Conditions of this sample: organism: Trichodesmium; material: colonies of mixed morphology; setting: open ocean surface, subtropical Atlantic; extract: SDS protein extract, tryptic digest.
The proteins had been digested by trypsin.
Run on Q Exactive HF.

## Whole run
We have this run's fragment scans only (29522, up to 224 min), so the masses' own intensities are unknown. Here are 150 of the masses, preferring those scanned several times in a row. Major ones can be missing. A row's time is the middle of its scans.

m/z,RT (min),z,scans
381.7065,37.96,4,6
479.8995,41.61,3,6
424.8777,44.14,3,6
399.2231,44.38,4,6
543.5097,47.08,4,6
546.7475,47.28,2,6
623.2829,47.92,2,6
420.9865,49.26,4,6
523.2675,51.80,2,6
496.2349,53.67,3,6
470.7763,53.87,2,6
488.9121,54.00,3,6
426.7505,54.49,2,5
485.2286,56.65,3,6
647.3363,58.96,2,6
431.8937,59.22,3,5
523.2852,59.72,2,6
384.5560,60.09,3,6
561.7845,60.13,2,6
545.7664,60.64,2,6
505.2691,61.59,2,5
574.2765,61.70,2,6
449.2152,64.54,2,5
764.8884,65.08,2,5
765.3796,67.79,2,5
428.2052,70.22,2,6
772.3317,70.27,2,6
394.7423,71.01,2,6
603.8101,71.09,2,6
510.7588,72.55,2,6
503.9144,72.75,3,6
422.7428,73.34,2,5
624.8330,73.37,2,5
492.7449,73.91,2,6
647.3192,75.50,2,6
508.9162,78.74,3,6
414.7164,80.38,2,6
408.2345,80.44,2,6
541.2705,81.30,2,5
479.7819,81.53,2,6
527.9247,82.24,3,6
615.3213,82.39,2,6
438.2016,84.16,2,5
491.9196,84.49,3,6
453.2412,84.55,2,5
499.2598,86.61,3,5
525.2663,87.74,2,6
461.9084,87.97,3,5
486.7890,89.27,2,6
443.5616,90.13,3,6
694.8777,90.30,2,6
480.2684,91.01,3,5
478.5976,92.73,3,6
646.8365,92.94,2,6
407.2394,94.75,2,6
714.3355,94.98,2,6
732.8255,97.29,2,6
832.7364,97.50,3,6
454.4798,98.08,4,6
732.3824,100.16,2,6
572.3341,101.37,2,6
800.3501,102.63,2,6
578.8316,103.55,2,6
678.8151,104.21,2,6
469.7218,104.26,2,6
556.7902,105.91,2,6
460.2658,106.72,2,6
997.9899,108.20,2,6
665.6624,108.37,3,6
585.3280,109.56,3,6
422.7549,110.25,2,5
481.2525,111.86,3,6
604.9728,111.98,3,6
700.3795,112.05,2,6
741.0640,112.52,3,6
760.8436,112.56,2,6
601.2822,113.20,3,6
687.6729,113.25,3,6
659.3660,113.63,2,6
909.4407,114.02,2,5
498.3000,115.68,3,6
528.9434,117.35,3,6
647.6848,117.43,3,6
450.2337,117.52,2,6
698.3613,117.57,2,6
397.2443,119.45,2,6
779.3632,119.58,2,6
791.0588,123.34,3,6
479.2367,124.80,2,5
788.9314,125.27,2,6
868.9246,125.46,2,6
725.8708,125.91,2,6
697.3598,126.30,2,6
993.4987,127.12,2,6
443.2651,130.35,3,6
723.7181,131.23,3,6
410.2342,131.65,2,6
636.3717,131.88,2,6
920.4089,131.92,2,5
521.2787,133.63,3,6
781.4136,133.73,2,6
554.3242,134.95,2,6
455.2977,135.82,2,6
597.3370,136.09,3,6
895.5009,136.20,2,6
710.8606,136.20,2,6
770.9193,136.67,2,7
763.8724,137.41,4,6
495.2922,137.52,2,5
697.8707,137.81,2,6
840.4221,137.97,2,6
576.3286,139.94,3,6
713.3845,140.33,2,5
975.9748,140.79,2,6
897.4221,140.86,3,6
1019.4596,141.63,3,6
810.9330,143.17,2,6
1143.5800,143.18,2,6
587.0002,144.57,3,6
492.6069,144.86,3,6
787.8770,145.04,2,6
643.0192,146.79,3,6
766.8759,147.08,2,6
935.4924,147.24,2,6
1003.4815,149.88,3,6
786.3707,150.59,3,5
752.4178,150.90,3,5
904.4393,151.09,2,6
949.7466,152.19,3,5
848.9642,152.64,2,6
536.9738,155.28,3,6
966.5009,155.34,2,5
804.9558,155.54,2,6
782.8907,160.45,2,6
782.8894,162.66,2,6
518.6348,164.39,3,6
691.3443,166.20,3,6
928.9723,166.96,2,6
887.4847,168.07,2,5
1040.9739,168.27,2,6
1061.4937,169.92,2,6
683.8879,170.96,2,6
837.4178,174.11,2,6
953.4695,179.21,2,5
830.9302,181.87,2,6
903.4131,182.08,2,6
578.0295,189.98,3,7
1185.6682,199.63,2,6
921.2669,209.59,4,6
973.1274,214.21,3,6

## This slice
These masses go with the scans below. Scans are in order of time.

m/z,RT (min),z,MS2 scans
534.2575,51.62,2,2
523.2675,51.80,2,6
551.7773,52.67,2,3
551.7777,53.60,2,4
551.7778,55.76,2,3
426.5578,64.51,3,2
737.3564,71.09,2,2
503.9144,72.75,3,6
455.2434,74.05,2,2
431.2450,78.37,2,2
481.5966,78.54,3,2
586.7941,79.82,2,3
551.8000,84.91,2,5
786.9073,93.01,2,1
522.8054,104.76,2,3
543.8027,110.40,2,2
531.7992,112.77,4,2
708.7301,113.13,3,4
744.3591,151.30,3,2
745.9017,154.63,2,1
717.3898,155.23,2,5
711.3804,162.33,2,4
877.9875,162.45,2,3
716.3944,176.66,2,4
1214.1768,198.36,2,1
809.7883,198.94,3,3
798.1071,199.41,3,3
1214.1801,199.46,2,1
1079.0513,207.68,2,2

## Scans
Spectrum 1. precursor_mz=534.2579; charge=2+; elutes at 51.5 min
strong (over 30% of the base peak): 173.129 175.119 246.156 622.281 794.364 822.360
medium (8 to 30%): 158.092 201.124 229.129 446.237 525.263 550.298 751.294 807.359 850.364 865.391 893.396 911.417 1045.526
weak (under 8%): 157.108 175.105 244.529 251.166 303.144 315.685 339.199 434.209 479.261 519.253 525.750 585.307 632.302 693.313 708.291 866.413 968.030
Explained peaks: 175.119 y1; 246.156 y2; 446.237 y4; 201.124 b2; 622.281 b6; 693.313 b7; 822.360 b8; 893.396 b9; 157.108 y1-H2O; 158.092 y1-NH3; 229.129 y2-NH3; 751.294 y7-NH3; 850.364 y8-NH3; 173.129 a2; 794.364 a8; 525.750 precursor-NH3²⁺
Peptide matches:
1. SIVNADAEAR with a sodium ion in place of a proton (+21.982 Da) (unlocalised) (90%)

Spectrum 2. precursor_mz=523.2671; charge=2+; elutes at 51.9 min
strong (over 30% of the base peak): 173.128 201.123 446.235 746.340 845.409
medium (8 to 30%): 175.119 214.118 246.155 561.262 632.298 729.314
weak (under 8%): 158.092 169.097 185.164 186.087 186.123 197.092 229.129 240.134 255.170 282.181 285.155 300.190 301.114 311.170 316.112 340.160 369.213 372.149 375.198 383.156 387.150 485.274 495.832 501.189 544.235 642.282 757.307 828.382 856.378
Against scan 1, the neutral mass is about 21.98 Da lighter. Shared peaks include scan 1's b2, y1, y2 and y4.
Explained peaks: 175.119 y1; 246.155 y2; 375.198 y3; 446.235 y4; 561.262 y5; 632.298 y6; 746.340 y7; 845.409 y8; 201.123 b2; 300.190 b3; 485.274 b5; 158.092 y1-NH3; 229.129 y2-NH3; 544.235 y5-NH3; 729.314 y7-NH3; 828.382 y8-NH3; 282.181 b3-H2O; 173.128 a2; 186.087 internal NA; 186.123 internal VN-CO; 214.118 internal VN; 285.155 internal VNA; 301.114 internal NAD; 316.112 internal DAE; 372.149 internal NADA; 387.150 internal ADAE
Peptide matches:
1. SIVNADAEAR (99%)

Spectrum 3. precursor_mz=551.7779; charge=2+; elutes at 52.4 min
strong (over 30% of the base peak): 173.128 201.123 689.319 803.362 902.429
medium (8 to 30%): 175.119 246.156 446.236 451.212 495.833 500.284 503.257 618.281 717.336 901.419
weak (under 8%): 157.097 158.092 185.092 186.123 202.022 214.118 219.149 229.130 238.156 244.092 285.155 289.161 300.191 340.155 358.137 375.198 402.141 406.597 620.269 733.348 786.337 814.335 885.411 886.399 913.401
Against scan 2, this peptide measures about 57.02 Da heavier. Shared peaks include scan 2's b2, b3, y1, y2, y3 and y4. Shifted by that mass: that scan's y5 to 618.281, y6 to 689.319, y7 to 803.362, y8 to 902.429.
Explained peaks: 175.119 y1; 246.156 y2; 375.198 y3; 446.236 y4; 618.281 y5; 689.319 y6; 803.362 y7; 902.429 y8; 201.123 b2; 300.191 b3; 158.092 y1-NH3; 229.130 y2-NH3; 786.337 y7-NH3; 885.411 y8-NH3; 173.128 a2; 186.123 internal VN-CO; 214.118 internal VN; 244.092 internal AD(+57.02); 285.155 internal VNA; 358.137 internal NAD(+57.02)
Peptide matches:
1. SIVNAD(+57.02)AEAR (65%)
2. SIVNADAE(+57.02)AR (5%)

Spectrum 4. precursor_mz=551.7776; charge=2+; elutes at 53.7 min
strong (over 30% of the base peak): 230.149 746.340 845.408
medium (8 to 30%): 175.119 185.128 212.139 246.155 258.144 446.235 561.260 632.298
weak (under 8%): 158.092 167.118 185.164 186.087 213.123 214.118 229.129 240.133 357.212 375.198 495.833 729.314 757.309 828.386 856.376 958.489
Against scan 2, the neutral mass is about 57.02 Da heavier. Shared peaks include that scan's y1, y2, y3, y4, y5, y6, y7 and y8. Moved by the same mass: that scan's b2 to 258.144, b3 to 357.212.
Explained peaks: 175.119 y1; 246.155 y2; 375.198 y3; 446.235 y4; 561.260 y5; 632.298 y6; 746.340 y7; 845.408 y8; 958.489 y9; 258.144 b2; 357.212 b3; 158.092 y1-NH3; 229.129 y2-NH3; 729.314 y7-NH3; 828.386 y8-NH3; 240.133 b2-H2O; 230.149 a2; 186.087 internal NA; 214.118 internal VN
Peptide matches:
1. (+57.02)-SIVNADAEAR (85%)

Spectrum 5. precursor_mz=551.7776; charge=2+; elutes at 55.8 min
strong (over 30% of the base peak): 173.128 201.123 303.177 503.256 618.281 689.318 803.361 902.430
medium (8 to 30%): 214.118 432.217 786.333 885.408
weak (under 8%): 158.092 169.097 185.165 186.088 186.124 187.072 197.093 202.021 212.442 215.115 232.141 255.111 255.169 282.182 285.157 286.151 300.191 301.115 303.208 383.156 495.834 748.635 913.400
Explained peaks: nothing assigned
Peptide matches: not identified

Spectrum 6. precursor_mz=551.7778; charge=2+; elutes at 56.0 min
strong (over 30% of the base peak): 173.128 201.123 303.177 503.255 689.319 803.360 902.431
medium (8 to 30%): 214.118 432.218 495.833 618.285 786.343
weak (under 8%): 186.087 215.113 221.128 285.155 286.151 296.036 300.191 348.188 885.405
Explained peaks: nothing assigned
Peptide matches: unidentified

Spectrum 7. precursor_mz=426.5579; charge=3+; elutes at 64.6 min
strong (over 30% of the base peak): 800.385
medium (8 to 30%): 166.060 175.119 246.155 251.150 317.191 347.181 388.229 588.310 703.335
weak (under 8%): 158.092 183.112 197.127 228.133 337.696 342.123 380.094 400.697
Explained peaks: 175.119 y1; 246.155 y2; 317.191 y3; 388.229 y4; 588.310 y6; 703.335 y7; 800.385 y8; 400.697 y8²⁺; 228.133 b2; 158.092 y1-NH3; 251.150 internal IH
Peptide matches:
1. LNIHPDEAAAAR (99%)

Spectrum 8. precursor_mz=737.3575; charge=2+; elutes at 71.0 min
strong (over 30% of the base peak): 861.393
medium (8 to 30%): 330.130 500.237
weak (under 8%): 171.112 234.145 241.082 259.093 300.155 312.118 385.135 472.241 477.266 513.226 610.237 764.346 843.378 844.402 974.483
Explained peaks: 234.145 y2; 477.266 y4; 764.346 y7; 861.393 y8; 974.483 y9; 171.112 b2; 300.155 b3; 500.237 b5; 843.378 y8-H2O; 472.241 a5; 241.082 internal EE-H2O; 259.093 internal EE; 312.118 internal EEA-H2O; 330.130 internal EEA; 385.135 internal PGDD
Peptide matches:
1. GIEEAIPGDDKDSK (99%)

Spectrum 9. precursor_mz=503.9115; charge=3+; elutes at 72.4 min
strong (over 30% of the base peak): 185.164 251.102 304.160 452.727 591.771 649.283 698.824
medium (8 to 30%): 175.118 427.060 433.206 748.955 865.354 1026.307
Explained peaks: 175.118 y1; 304.160 y2; 433.206 y3; 452.727 y7²⁺; 591.771 y9²⁺; 649.283 y10²⁺; 698.824 y11²⁺; 185.164 a2
Peptide matches:
1. LVDYDTRVDEER (99%)

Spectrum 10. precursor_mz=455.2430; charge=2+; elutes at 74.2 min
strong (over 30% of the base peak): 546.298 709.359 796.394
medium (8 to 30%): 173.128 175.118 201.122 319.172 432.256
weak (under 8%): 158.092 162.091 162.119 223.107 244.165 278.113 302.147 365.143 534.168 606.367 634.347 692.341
Explained peaks: 175.118 y1; 319.172 y3; 432.256 y4; 546.298 y5; 709.359 y6; 796.394 y7; 201.122 b2; 158.092 y1-NH3; 302.147 y3-NH3; 692.341 y6-NH3; 173.128 a2; 278.113 internal YN; 365.143 internal SYN
Peptide matches:
1. ISYNLGSR (99%)

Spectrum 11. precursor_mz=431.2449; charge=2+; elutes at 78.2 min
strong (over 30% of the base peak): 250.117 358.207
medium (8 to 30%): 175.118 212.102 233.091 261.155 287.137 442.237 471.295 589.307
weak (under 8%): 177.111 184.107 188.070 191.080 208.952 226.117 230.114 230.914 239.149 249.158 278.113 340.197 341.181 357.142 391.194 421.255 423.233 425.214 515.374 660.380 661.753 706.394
Explained peaks: nothing assigned
Peptide matches: none found

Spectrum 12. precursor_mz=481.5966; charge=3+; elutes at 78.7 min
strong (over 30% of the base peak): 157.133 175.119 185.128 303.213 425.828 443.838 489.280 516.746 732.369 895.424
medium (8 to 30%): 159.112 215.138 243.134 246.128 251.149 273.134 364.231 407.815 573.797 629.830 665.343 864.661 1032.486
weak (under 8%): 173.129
Explained peaks: 175.119 y1; 303.213 y2; 489.280 y4; 732.369 y6; 895.424 y7; 1032.486 y8; 516.746 y8²⁺; 629.830 y10²⁺; 665.343 y11²⁺; 185.128 b2; 157.133 a2; 251.149 internal LH
Peptide matches:
1. IALLHYQDGEKR (99%)

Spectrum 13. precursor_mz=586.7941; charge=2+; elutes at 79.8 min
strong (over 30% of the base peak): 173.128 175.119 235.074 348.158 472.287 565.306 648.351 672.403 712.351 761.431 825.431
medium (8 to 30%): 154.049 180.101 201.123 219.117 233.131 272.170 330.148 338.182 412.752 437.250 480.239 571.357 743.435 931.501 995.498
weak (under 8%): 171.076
Explained peaks: 175.119 y1; 338.182 y2; 437.250 y3; 565.306 y5; 712.351 y6; 825.431 y7; 201.123 b2; 348.158 b3; 761.431 y7-CH4SO; 995.498 y9-CH4SO; 330.148 b3-H2O; 173.128 a2; 235.074 internal SM(+15.99)
Peptide matches:
1. ISM(+15.99)LM(+15.99)GAVYR (99%)

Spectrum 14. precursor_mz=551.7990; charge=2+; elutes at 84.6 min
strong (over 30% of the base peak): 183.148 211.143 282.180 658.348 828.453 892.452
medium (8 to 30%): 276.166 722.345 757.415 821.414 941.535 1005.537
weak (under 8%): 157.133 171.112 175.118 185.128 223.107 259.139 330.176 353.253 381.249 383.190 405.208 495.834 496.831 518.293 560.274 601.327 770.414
Explained peaks: 175.118 y1; 276.166 y2; 405.208 y3; 518.293 y4; 722.345 y6; 821.414 y7; 892.452 y8; 1005.537 y9; 211.143 b2; 282.180 b3; 381.249 b4; 259.139 y2-NH3; 601.327 y5-CH4SO; 658.348 y6-CH4SO; 757.415 y7-CH4SO; 828.453 y8-CH4SO; 941.535 y9-CH4SO; 183.148 a2; 353.253 a4; 157.133 internal IA-CO; 171.112 internal AV; 185.128 internal IA
Peptide matches:
1. PIAVGM(+15.99)IETR (99%)

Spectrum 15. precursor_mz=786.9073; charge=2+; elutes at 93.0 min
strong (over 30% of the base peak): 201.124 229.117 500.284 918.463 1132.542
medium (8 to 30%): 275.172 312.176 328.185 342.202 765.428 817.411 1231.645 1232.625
Explained peaks: nothing assigned
Peptide matches: unidentified

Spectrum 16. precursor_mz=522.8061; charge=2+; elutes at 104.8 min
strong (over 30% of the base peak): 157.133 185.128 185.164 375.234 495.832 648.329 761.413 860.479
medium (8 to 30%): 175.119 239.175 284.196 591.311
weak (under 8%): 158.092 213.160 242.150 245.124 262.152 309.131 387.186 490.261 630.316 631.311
Explained peaks: 175.119 y1; 262.152 y2; 375.234 y3; 490.261 y4; 591.311 y5; 648.329 y6; 761.413 y7; 860.479 y8; 185.128 b2; 284.196 b3; 158.092 y1-NH3; 245.124 y2-NH3; 630.316 y6-H2O; 157.133 a2; 185.164 internal LV-CO; 213.160 internal LV; 387.186 internal IGTD
Peptide matches:
1. ALVIGTDISR (99%)

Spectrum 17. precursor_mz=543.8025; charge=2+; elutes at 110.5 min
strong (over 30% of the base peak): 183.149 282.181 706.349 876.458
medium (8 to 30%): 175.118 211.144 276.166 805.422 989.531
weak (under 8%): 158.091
Compared with scan 14, this peptide measures about 15.99 Da lighter. Shared peaks include scan 14's b2, b3, y1 and y2. Moved by the same mass: scan 14's y6 to 706.349, y7 to 805.422, y8 to 876.458.
Explained peaks: 175.118 y1; 276.166 y2; 706.349 y6; 805.422 y7; 876.458 y8; 211.144 b2; 282.181 b3; 158.091 y1-NH3; 183.149 a2
Peptide matches:
1. PIAVGMIETR (99%)

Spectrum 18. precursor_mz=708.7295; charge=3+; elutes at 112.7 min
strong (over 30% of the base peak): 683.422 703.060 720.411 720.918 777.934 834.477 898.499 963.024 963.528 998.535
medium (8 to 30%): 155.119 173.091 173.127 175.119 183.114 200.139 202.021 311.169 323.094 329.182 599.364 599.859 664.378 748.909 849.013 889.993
Explained peaks: nothing assigned
Peptide matches: no confident match

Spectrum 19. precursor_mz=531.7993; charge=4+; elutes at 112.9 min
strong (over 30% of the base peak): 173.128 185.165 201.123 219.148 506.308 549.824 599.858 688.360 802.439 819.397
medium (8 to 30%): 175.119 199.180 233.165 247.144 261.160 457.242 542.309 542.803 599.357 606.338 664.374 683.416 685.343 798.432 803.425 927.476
Explained peaks: 175.119 y1; 683.416 y7; 506.308 y10²⁺; 549.824 y11²⁺; 599.357 y12²⁺; 457.242 b4; 685.343 b6; 798.432 b7; 927.476 b8
Peptide matches:
1. KAD(+14.02)QIDLEVSTARPGVVVGR (30%)
2. K(+14.02)ADQIDLEVSTARPGVVVGR (5%)

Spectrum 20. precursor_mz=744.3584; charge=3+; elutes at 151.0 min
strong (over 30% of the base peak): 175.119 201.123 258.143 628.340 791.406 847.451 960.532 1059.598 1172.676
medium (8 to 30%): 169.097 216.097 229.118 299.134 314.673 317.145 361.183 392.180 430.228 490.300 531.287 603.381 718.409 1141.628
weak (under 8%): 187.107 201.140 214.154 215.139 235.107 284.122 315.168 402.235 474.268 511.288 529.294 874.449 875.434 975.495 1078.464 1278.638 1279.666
Explained peaks: 175.119 y1; 361.183 y3; 474.268 y4; 531.287 y5; 628.340 y6; 314.673 y6²⁺; 791.406 y7; 229.118 b2; 392.180 b3; 201.123 a2; 216.097 internal GGT; 258.143 internal LSG; 315.168 internal NTV; 317.145 internal GGTT
Peptide matches:
1. DLYANTVLSGGTTM(+15.99)YPGIADR (90%)

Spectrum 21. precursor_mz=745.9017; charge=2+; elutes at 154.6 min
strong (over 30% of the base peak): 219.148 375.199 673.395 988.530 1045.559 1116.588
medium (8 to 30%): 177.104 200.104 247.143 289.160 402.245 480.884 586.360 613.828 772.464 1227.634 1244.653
Explained peaks: nothing assigned
Peptide matches: unidentified

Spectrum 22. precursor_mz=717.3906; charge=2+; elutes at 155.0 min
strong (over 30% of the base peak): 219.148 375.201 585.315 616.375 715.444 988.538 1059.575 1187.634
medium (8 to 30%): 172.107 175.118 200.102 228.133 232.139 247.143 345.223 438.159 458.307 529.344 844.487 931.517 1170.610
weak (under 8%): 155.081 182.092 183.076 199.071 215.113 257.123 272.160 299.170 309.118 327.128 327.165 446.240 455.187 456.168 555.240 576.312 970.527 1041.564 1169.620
Explained peaks: 175.118 y1; 232.139 y2; 345.223 y3; 458.307 y4; 529.344 y5; 616.375 y6; 715.444 y7; 844.487 y8; 931.517 y9; 988.538 y10; 1059.575 y11; 1187.634 y12; 247.143 b2; 375.201 b3; 446.240 b4; 215.113 y2-NH3; 970.527 y10-H2O; 1041.564 y11-H2O; 1169.620 y12-H2O; 1170.610 y12-NH3; 585.315 y12-H2O²⁺; 219.148 a2; 172.107 internal QA-CO; 200.102 internal QA; 228.133 internal VQ; 257.123 internal QAG; 272.160 internal SAL; 299.170 internal VQA
Peptide matches:
1. FVQAGSEVSALLGR (99%)

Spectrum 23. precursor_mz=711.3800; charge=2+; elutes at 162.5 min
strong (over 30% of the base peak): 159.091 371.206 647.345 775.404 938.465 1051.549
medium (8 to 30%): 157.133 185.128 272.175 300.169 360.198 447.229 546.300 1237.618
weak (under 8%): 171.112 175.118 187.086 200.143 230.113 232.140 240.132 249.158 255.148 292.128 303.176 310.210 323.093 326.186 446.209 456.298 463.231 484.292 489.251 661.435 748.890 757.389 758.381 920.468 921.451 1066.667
Explained peaks: 175.118 y1; 232.140 y2; 303.176 y3; 360.198 y4; 447.229 y5; 546.300 y6; 938.465 y9; 1051.549 y10; 1237.618 y11; 185.128 b2; 371.206 b3; 484.292 b4; 647.345 b5; 775.404 b6; 920.468 y9-H2O; 921.451 y9-NH3; 757.389 b6-H2O; 758.381 b6-NH3; 157.133 a2; 456.298 a4; 230.113 internal QT; 272.175 internal LW-CO; 292.128 internal YQ; 300.169 internal LW; 463.231 internal WLY; 159.091 immonium W
Peptide matches:
1. ALWLYQTVSGAGR (99%)

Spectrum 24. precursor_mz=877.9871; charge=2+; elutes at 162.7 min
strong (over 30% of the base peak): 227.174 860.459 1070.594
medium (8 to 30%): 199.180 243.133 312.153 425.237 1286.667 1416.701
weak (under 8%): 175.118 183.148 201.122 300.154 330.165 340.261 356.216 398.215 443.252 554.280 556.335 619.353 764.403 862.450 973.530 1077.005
Explained peaks: 175.118 y1; 619.353 y5; 860.459 y8; 1070.594 y10; 1286.667 y12; 227.174 b2; 340.261 b3; 556.335 b5; 199.180 a2; 243.133 internal LE; 312.153 internal LES-H2O; 330.165 internal LES; 356.216 internal LLE
Peptide matches:
1. ILLESEPIPGSPLAYR (99%)

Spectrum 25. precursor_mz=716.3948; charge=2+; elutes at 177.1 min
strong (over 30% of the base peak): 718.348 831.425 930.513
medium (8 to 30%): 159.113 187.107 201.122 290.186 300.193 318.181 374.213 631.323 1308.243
Explained peaks: 374.213 y4; 631.323 y7; 718.348 y8; 831.425 y9; 930.513 y10; 187.107 b2; 300.193 b3; 159.113 a2; 201.122 internal TV
Peptide matches:
1. SVITTVISAADAAGR (98%)

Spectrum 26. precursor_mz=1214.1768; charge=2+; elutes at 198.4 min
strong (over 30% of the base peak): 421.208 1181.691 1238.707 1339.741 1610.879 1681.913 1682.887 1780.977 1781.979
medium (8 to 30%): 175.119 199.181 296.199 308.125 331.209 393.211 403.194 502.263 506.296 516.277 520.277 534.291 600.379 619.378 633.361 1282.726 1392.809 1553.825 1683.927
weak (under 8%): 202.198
Explained peaks: 175.119 y1; 331.209 y3; 600.379 y6; 1238.707 y11; 1339.741 y12; 1553.825 y14; 1610.879 y15; 1681.913 y16; 1780.977 y17; 534.291 b5; 296.199 b3-H2O; 516.277 b5-H2O; 506.296 a5; 421.208 internal VTYG; 1781.979 y17 iso1
Peptide matches:
1. LVTYGIVAGDVTPIE(+57.02)EIGLVGVR (20%)
2. LVTYGIVAGDVTPIEE(+57.02)IGLVGVR (20%)

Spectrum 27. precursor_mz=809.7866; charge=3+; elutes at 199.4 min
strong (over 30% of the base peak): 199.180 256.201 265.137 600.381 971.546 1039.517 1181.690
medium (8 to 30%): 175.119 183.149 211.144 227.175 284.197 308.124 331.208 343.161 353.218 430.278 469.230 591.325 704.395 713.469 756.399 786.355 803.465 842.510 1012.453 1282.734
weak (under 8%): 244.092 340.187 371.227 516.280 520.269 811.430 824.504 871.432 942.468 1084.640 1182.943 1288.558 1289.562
Explained peaks: 175.119 y1; 331.208 y3; 430.278 y4; 600.381 y6; 713.469 y7; 842.510 y8; 971.546 y9; 1084.640 y10; 1181.690 y11; 1282.734 y12; 371.227 b3; 704.395 b6; 803.465 b7; 824.504 y8-H2O; 353.218 b3-H2O; 516.280 b4-H2O; 183.149 internal PI-CO; 211.144 internal PI; 244.092 internal AGD; 284.197 internal IVA; 340.187 internal PIE; 343.161 internal VAGD; 469.230 internal PIEE
Peptide matches:
1. (+57.02)-LVTYGIVAGDVTPIEEIGLVGVR (70%)

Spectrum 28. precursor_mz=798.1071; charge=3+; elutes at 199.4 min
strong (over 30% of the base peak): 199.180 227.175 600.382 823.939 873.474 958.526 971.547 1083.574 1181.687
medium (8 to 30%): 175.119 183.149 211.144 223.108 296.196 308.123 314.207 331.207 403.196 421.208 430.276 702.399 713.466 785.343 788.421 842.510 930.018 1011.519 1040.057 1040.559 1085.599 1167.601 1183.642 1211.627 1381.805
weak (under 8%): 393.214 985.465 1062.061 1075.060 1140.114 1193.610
Explained peaks: 175.119 y1; 331.207 y3; 430.276 y4; 600.382 y6; 713.466 y7; 842.510 y8; 971.547 y9; 1181.687 y11; 1381.805 y13; 788.421 y15²⁺; 823.939 y16²⁺; 873.474 y17²⁺; 930.018 y18²⁺; 958.526 y19²⁺; 1040.057 y20²⁺; 1140.114 y22²⁺; 314.207 b3; 1011.519 b10; 1211.627 b12; 296.196 b3-H2O; 1193.610 b12-H2O; 183.149 internal PI-CO; 211.144 internal PI; 421.208 internal VTYG; 1040.559 y20²⁺ iso1
Peptide matches:
1. LVTYGIVAGDVTPIEEIGLVGVR plus a sodium ion in place of a proton (+21.982 Da), site not determined (90%)

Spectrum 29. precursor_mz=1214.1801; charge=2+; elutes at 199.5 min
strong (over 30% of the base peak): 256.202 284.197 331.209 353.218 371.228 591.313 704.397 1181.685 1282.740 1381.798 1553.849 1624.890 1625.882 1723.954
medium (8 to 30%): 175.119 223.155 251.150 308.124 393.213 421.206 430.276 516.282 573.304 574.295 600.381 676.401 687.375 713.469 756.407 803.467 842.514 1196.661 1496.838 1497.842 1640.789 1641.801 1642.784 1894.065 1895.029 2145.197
Compared with scan 28, the neutral mass is about 35.05 Da heavier. The peaks in common include that scan's y1, y3, y4, y6, y7, y8, y11 and y13.
Explained peaks: 175.119 y1; 331.209 y3; 430.276 y4; 600.381 y6; 713.469 y7; 842.514 y8; 1181.685 y11; 1282.740 y12; 1381.798 y13; 1496.838 y14; 1553.849 y15; 1624.890 y16; 1723.954 y17; 1894.065 y19; 371.228 b3; 591.313 b5; 704.397 b6; 803.467 b7; 353.218 b3-H2O; 516.282 b4-H2O; 573.304 b5-H2O; 676.401 a6; 284.197 internal IVA; 421.206 internal VTYG; 1497.842 y14 iso1; 1625.882 y16 iso1
Peptide matches:
1. (+57.02)-LVTYGIVAGDVTPIEEIGLVGVR (65%)

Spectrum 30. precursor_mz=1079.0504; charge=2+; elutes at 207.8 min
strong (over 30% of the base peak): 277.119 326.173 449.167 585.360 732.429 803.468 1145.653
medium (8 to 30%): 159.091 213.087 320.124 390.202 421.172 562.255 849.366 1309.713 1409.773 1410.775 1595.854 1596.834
Explained peaks: 585.360 y5; 732.429 y6; 803.468 y7; 1145.653 y11; 1409.773 y13; 1595.854 y14; 320.124 b3; 449.167 b4; 562.255 b5; 849.366 b7; 421.172 a4; 213.087 internal PD; 277.119 internal FE; 326.173 internal PDL; 390.202 internal FEI; 159.091 immonium W; 1410.775 y13 iso1
Peptide matches:
1. GDFEIWTYGATIAFPDLLK (99%)

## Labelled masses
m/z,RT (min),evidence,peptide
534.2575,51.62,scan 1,"SIVNADAEAR and a sodium ion in place of a proton (+21.982 Da), position not fixed by the fragments"
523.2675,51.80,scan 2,SIVNADAEAR
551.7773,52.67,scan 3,SIVNAD(+57.02)AEAR (uncertain)
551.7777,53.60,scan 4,(+57.02)-SIVNADAEAR
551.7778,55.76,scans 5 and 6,not assigned
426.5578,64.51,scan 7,LNIHPDEAAAAR
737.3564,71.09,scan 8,GIEEAIPGDDKDSK
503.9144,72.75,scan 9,LVDYDTRVDEER
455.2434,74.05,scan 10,ISYNLGSR
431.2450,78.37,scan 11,not assigned
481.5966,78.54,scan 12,IALLHYQDGEKR
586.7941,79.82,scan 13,ISM(+15.99)LM(+15.99)GAVYR
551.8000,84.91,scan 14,PIAVGM(+15.99)IETR
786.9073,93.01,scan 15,not assigned
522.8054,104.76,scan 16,ALVIGTDISR
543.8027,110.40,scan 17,PIAVGMIETR
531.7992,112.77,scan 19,KAD(+14.02)QIDLEVSTARPGVVVGR (only a guess)
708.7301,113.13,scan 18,not assigned
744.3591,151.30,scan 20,DLYANTVLSGGTTM(+15.99)YPGIADR
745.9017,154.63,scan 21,not assigned
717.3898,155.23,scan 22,FVQAGSEVSALLGR
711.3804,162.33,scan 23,ALWLYQTVSGAGR
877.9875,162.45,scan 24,ILLESEPIPGSPLAYR
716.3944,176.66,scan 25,SVITTVISAADAAGR
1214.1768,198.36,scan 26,LVTYGIVAGDVTPIE(+57.02)EIGLVGVR (only a guess)
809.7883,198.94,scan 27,(+57.02)-LVTYGIVAGDVTPIEEIGLVGVR (uncertain)
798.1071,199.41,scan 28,"LVTYGIVAGDVTPIEEIGLVGVR plus a sodium ion in place of a proton (+21.982 Da), site not determined"
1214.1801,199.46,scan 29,(+57.02)-LVTYGIVAGDVTPIEEIGLVGVR (uncertain)
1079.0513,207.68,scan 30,GDFEIWTYGATIAFPDLLK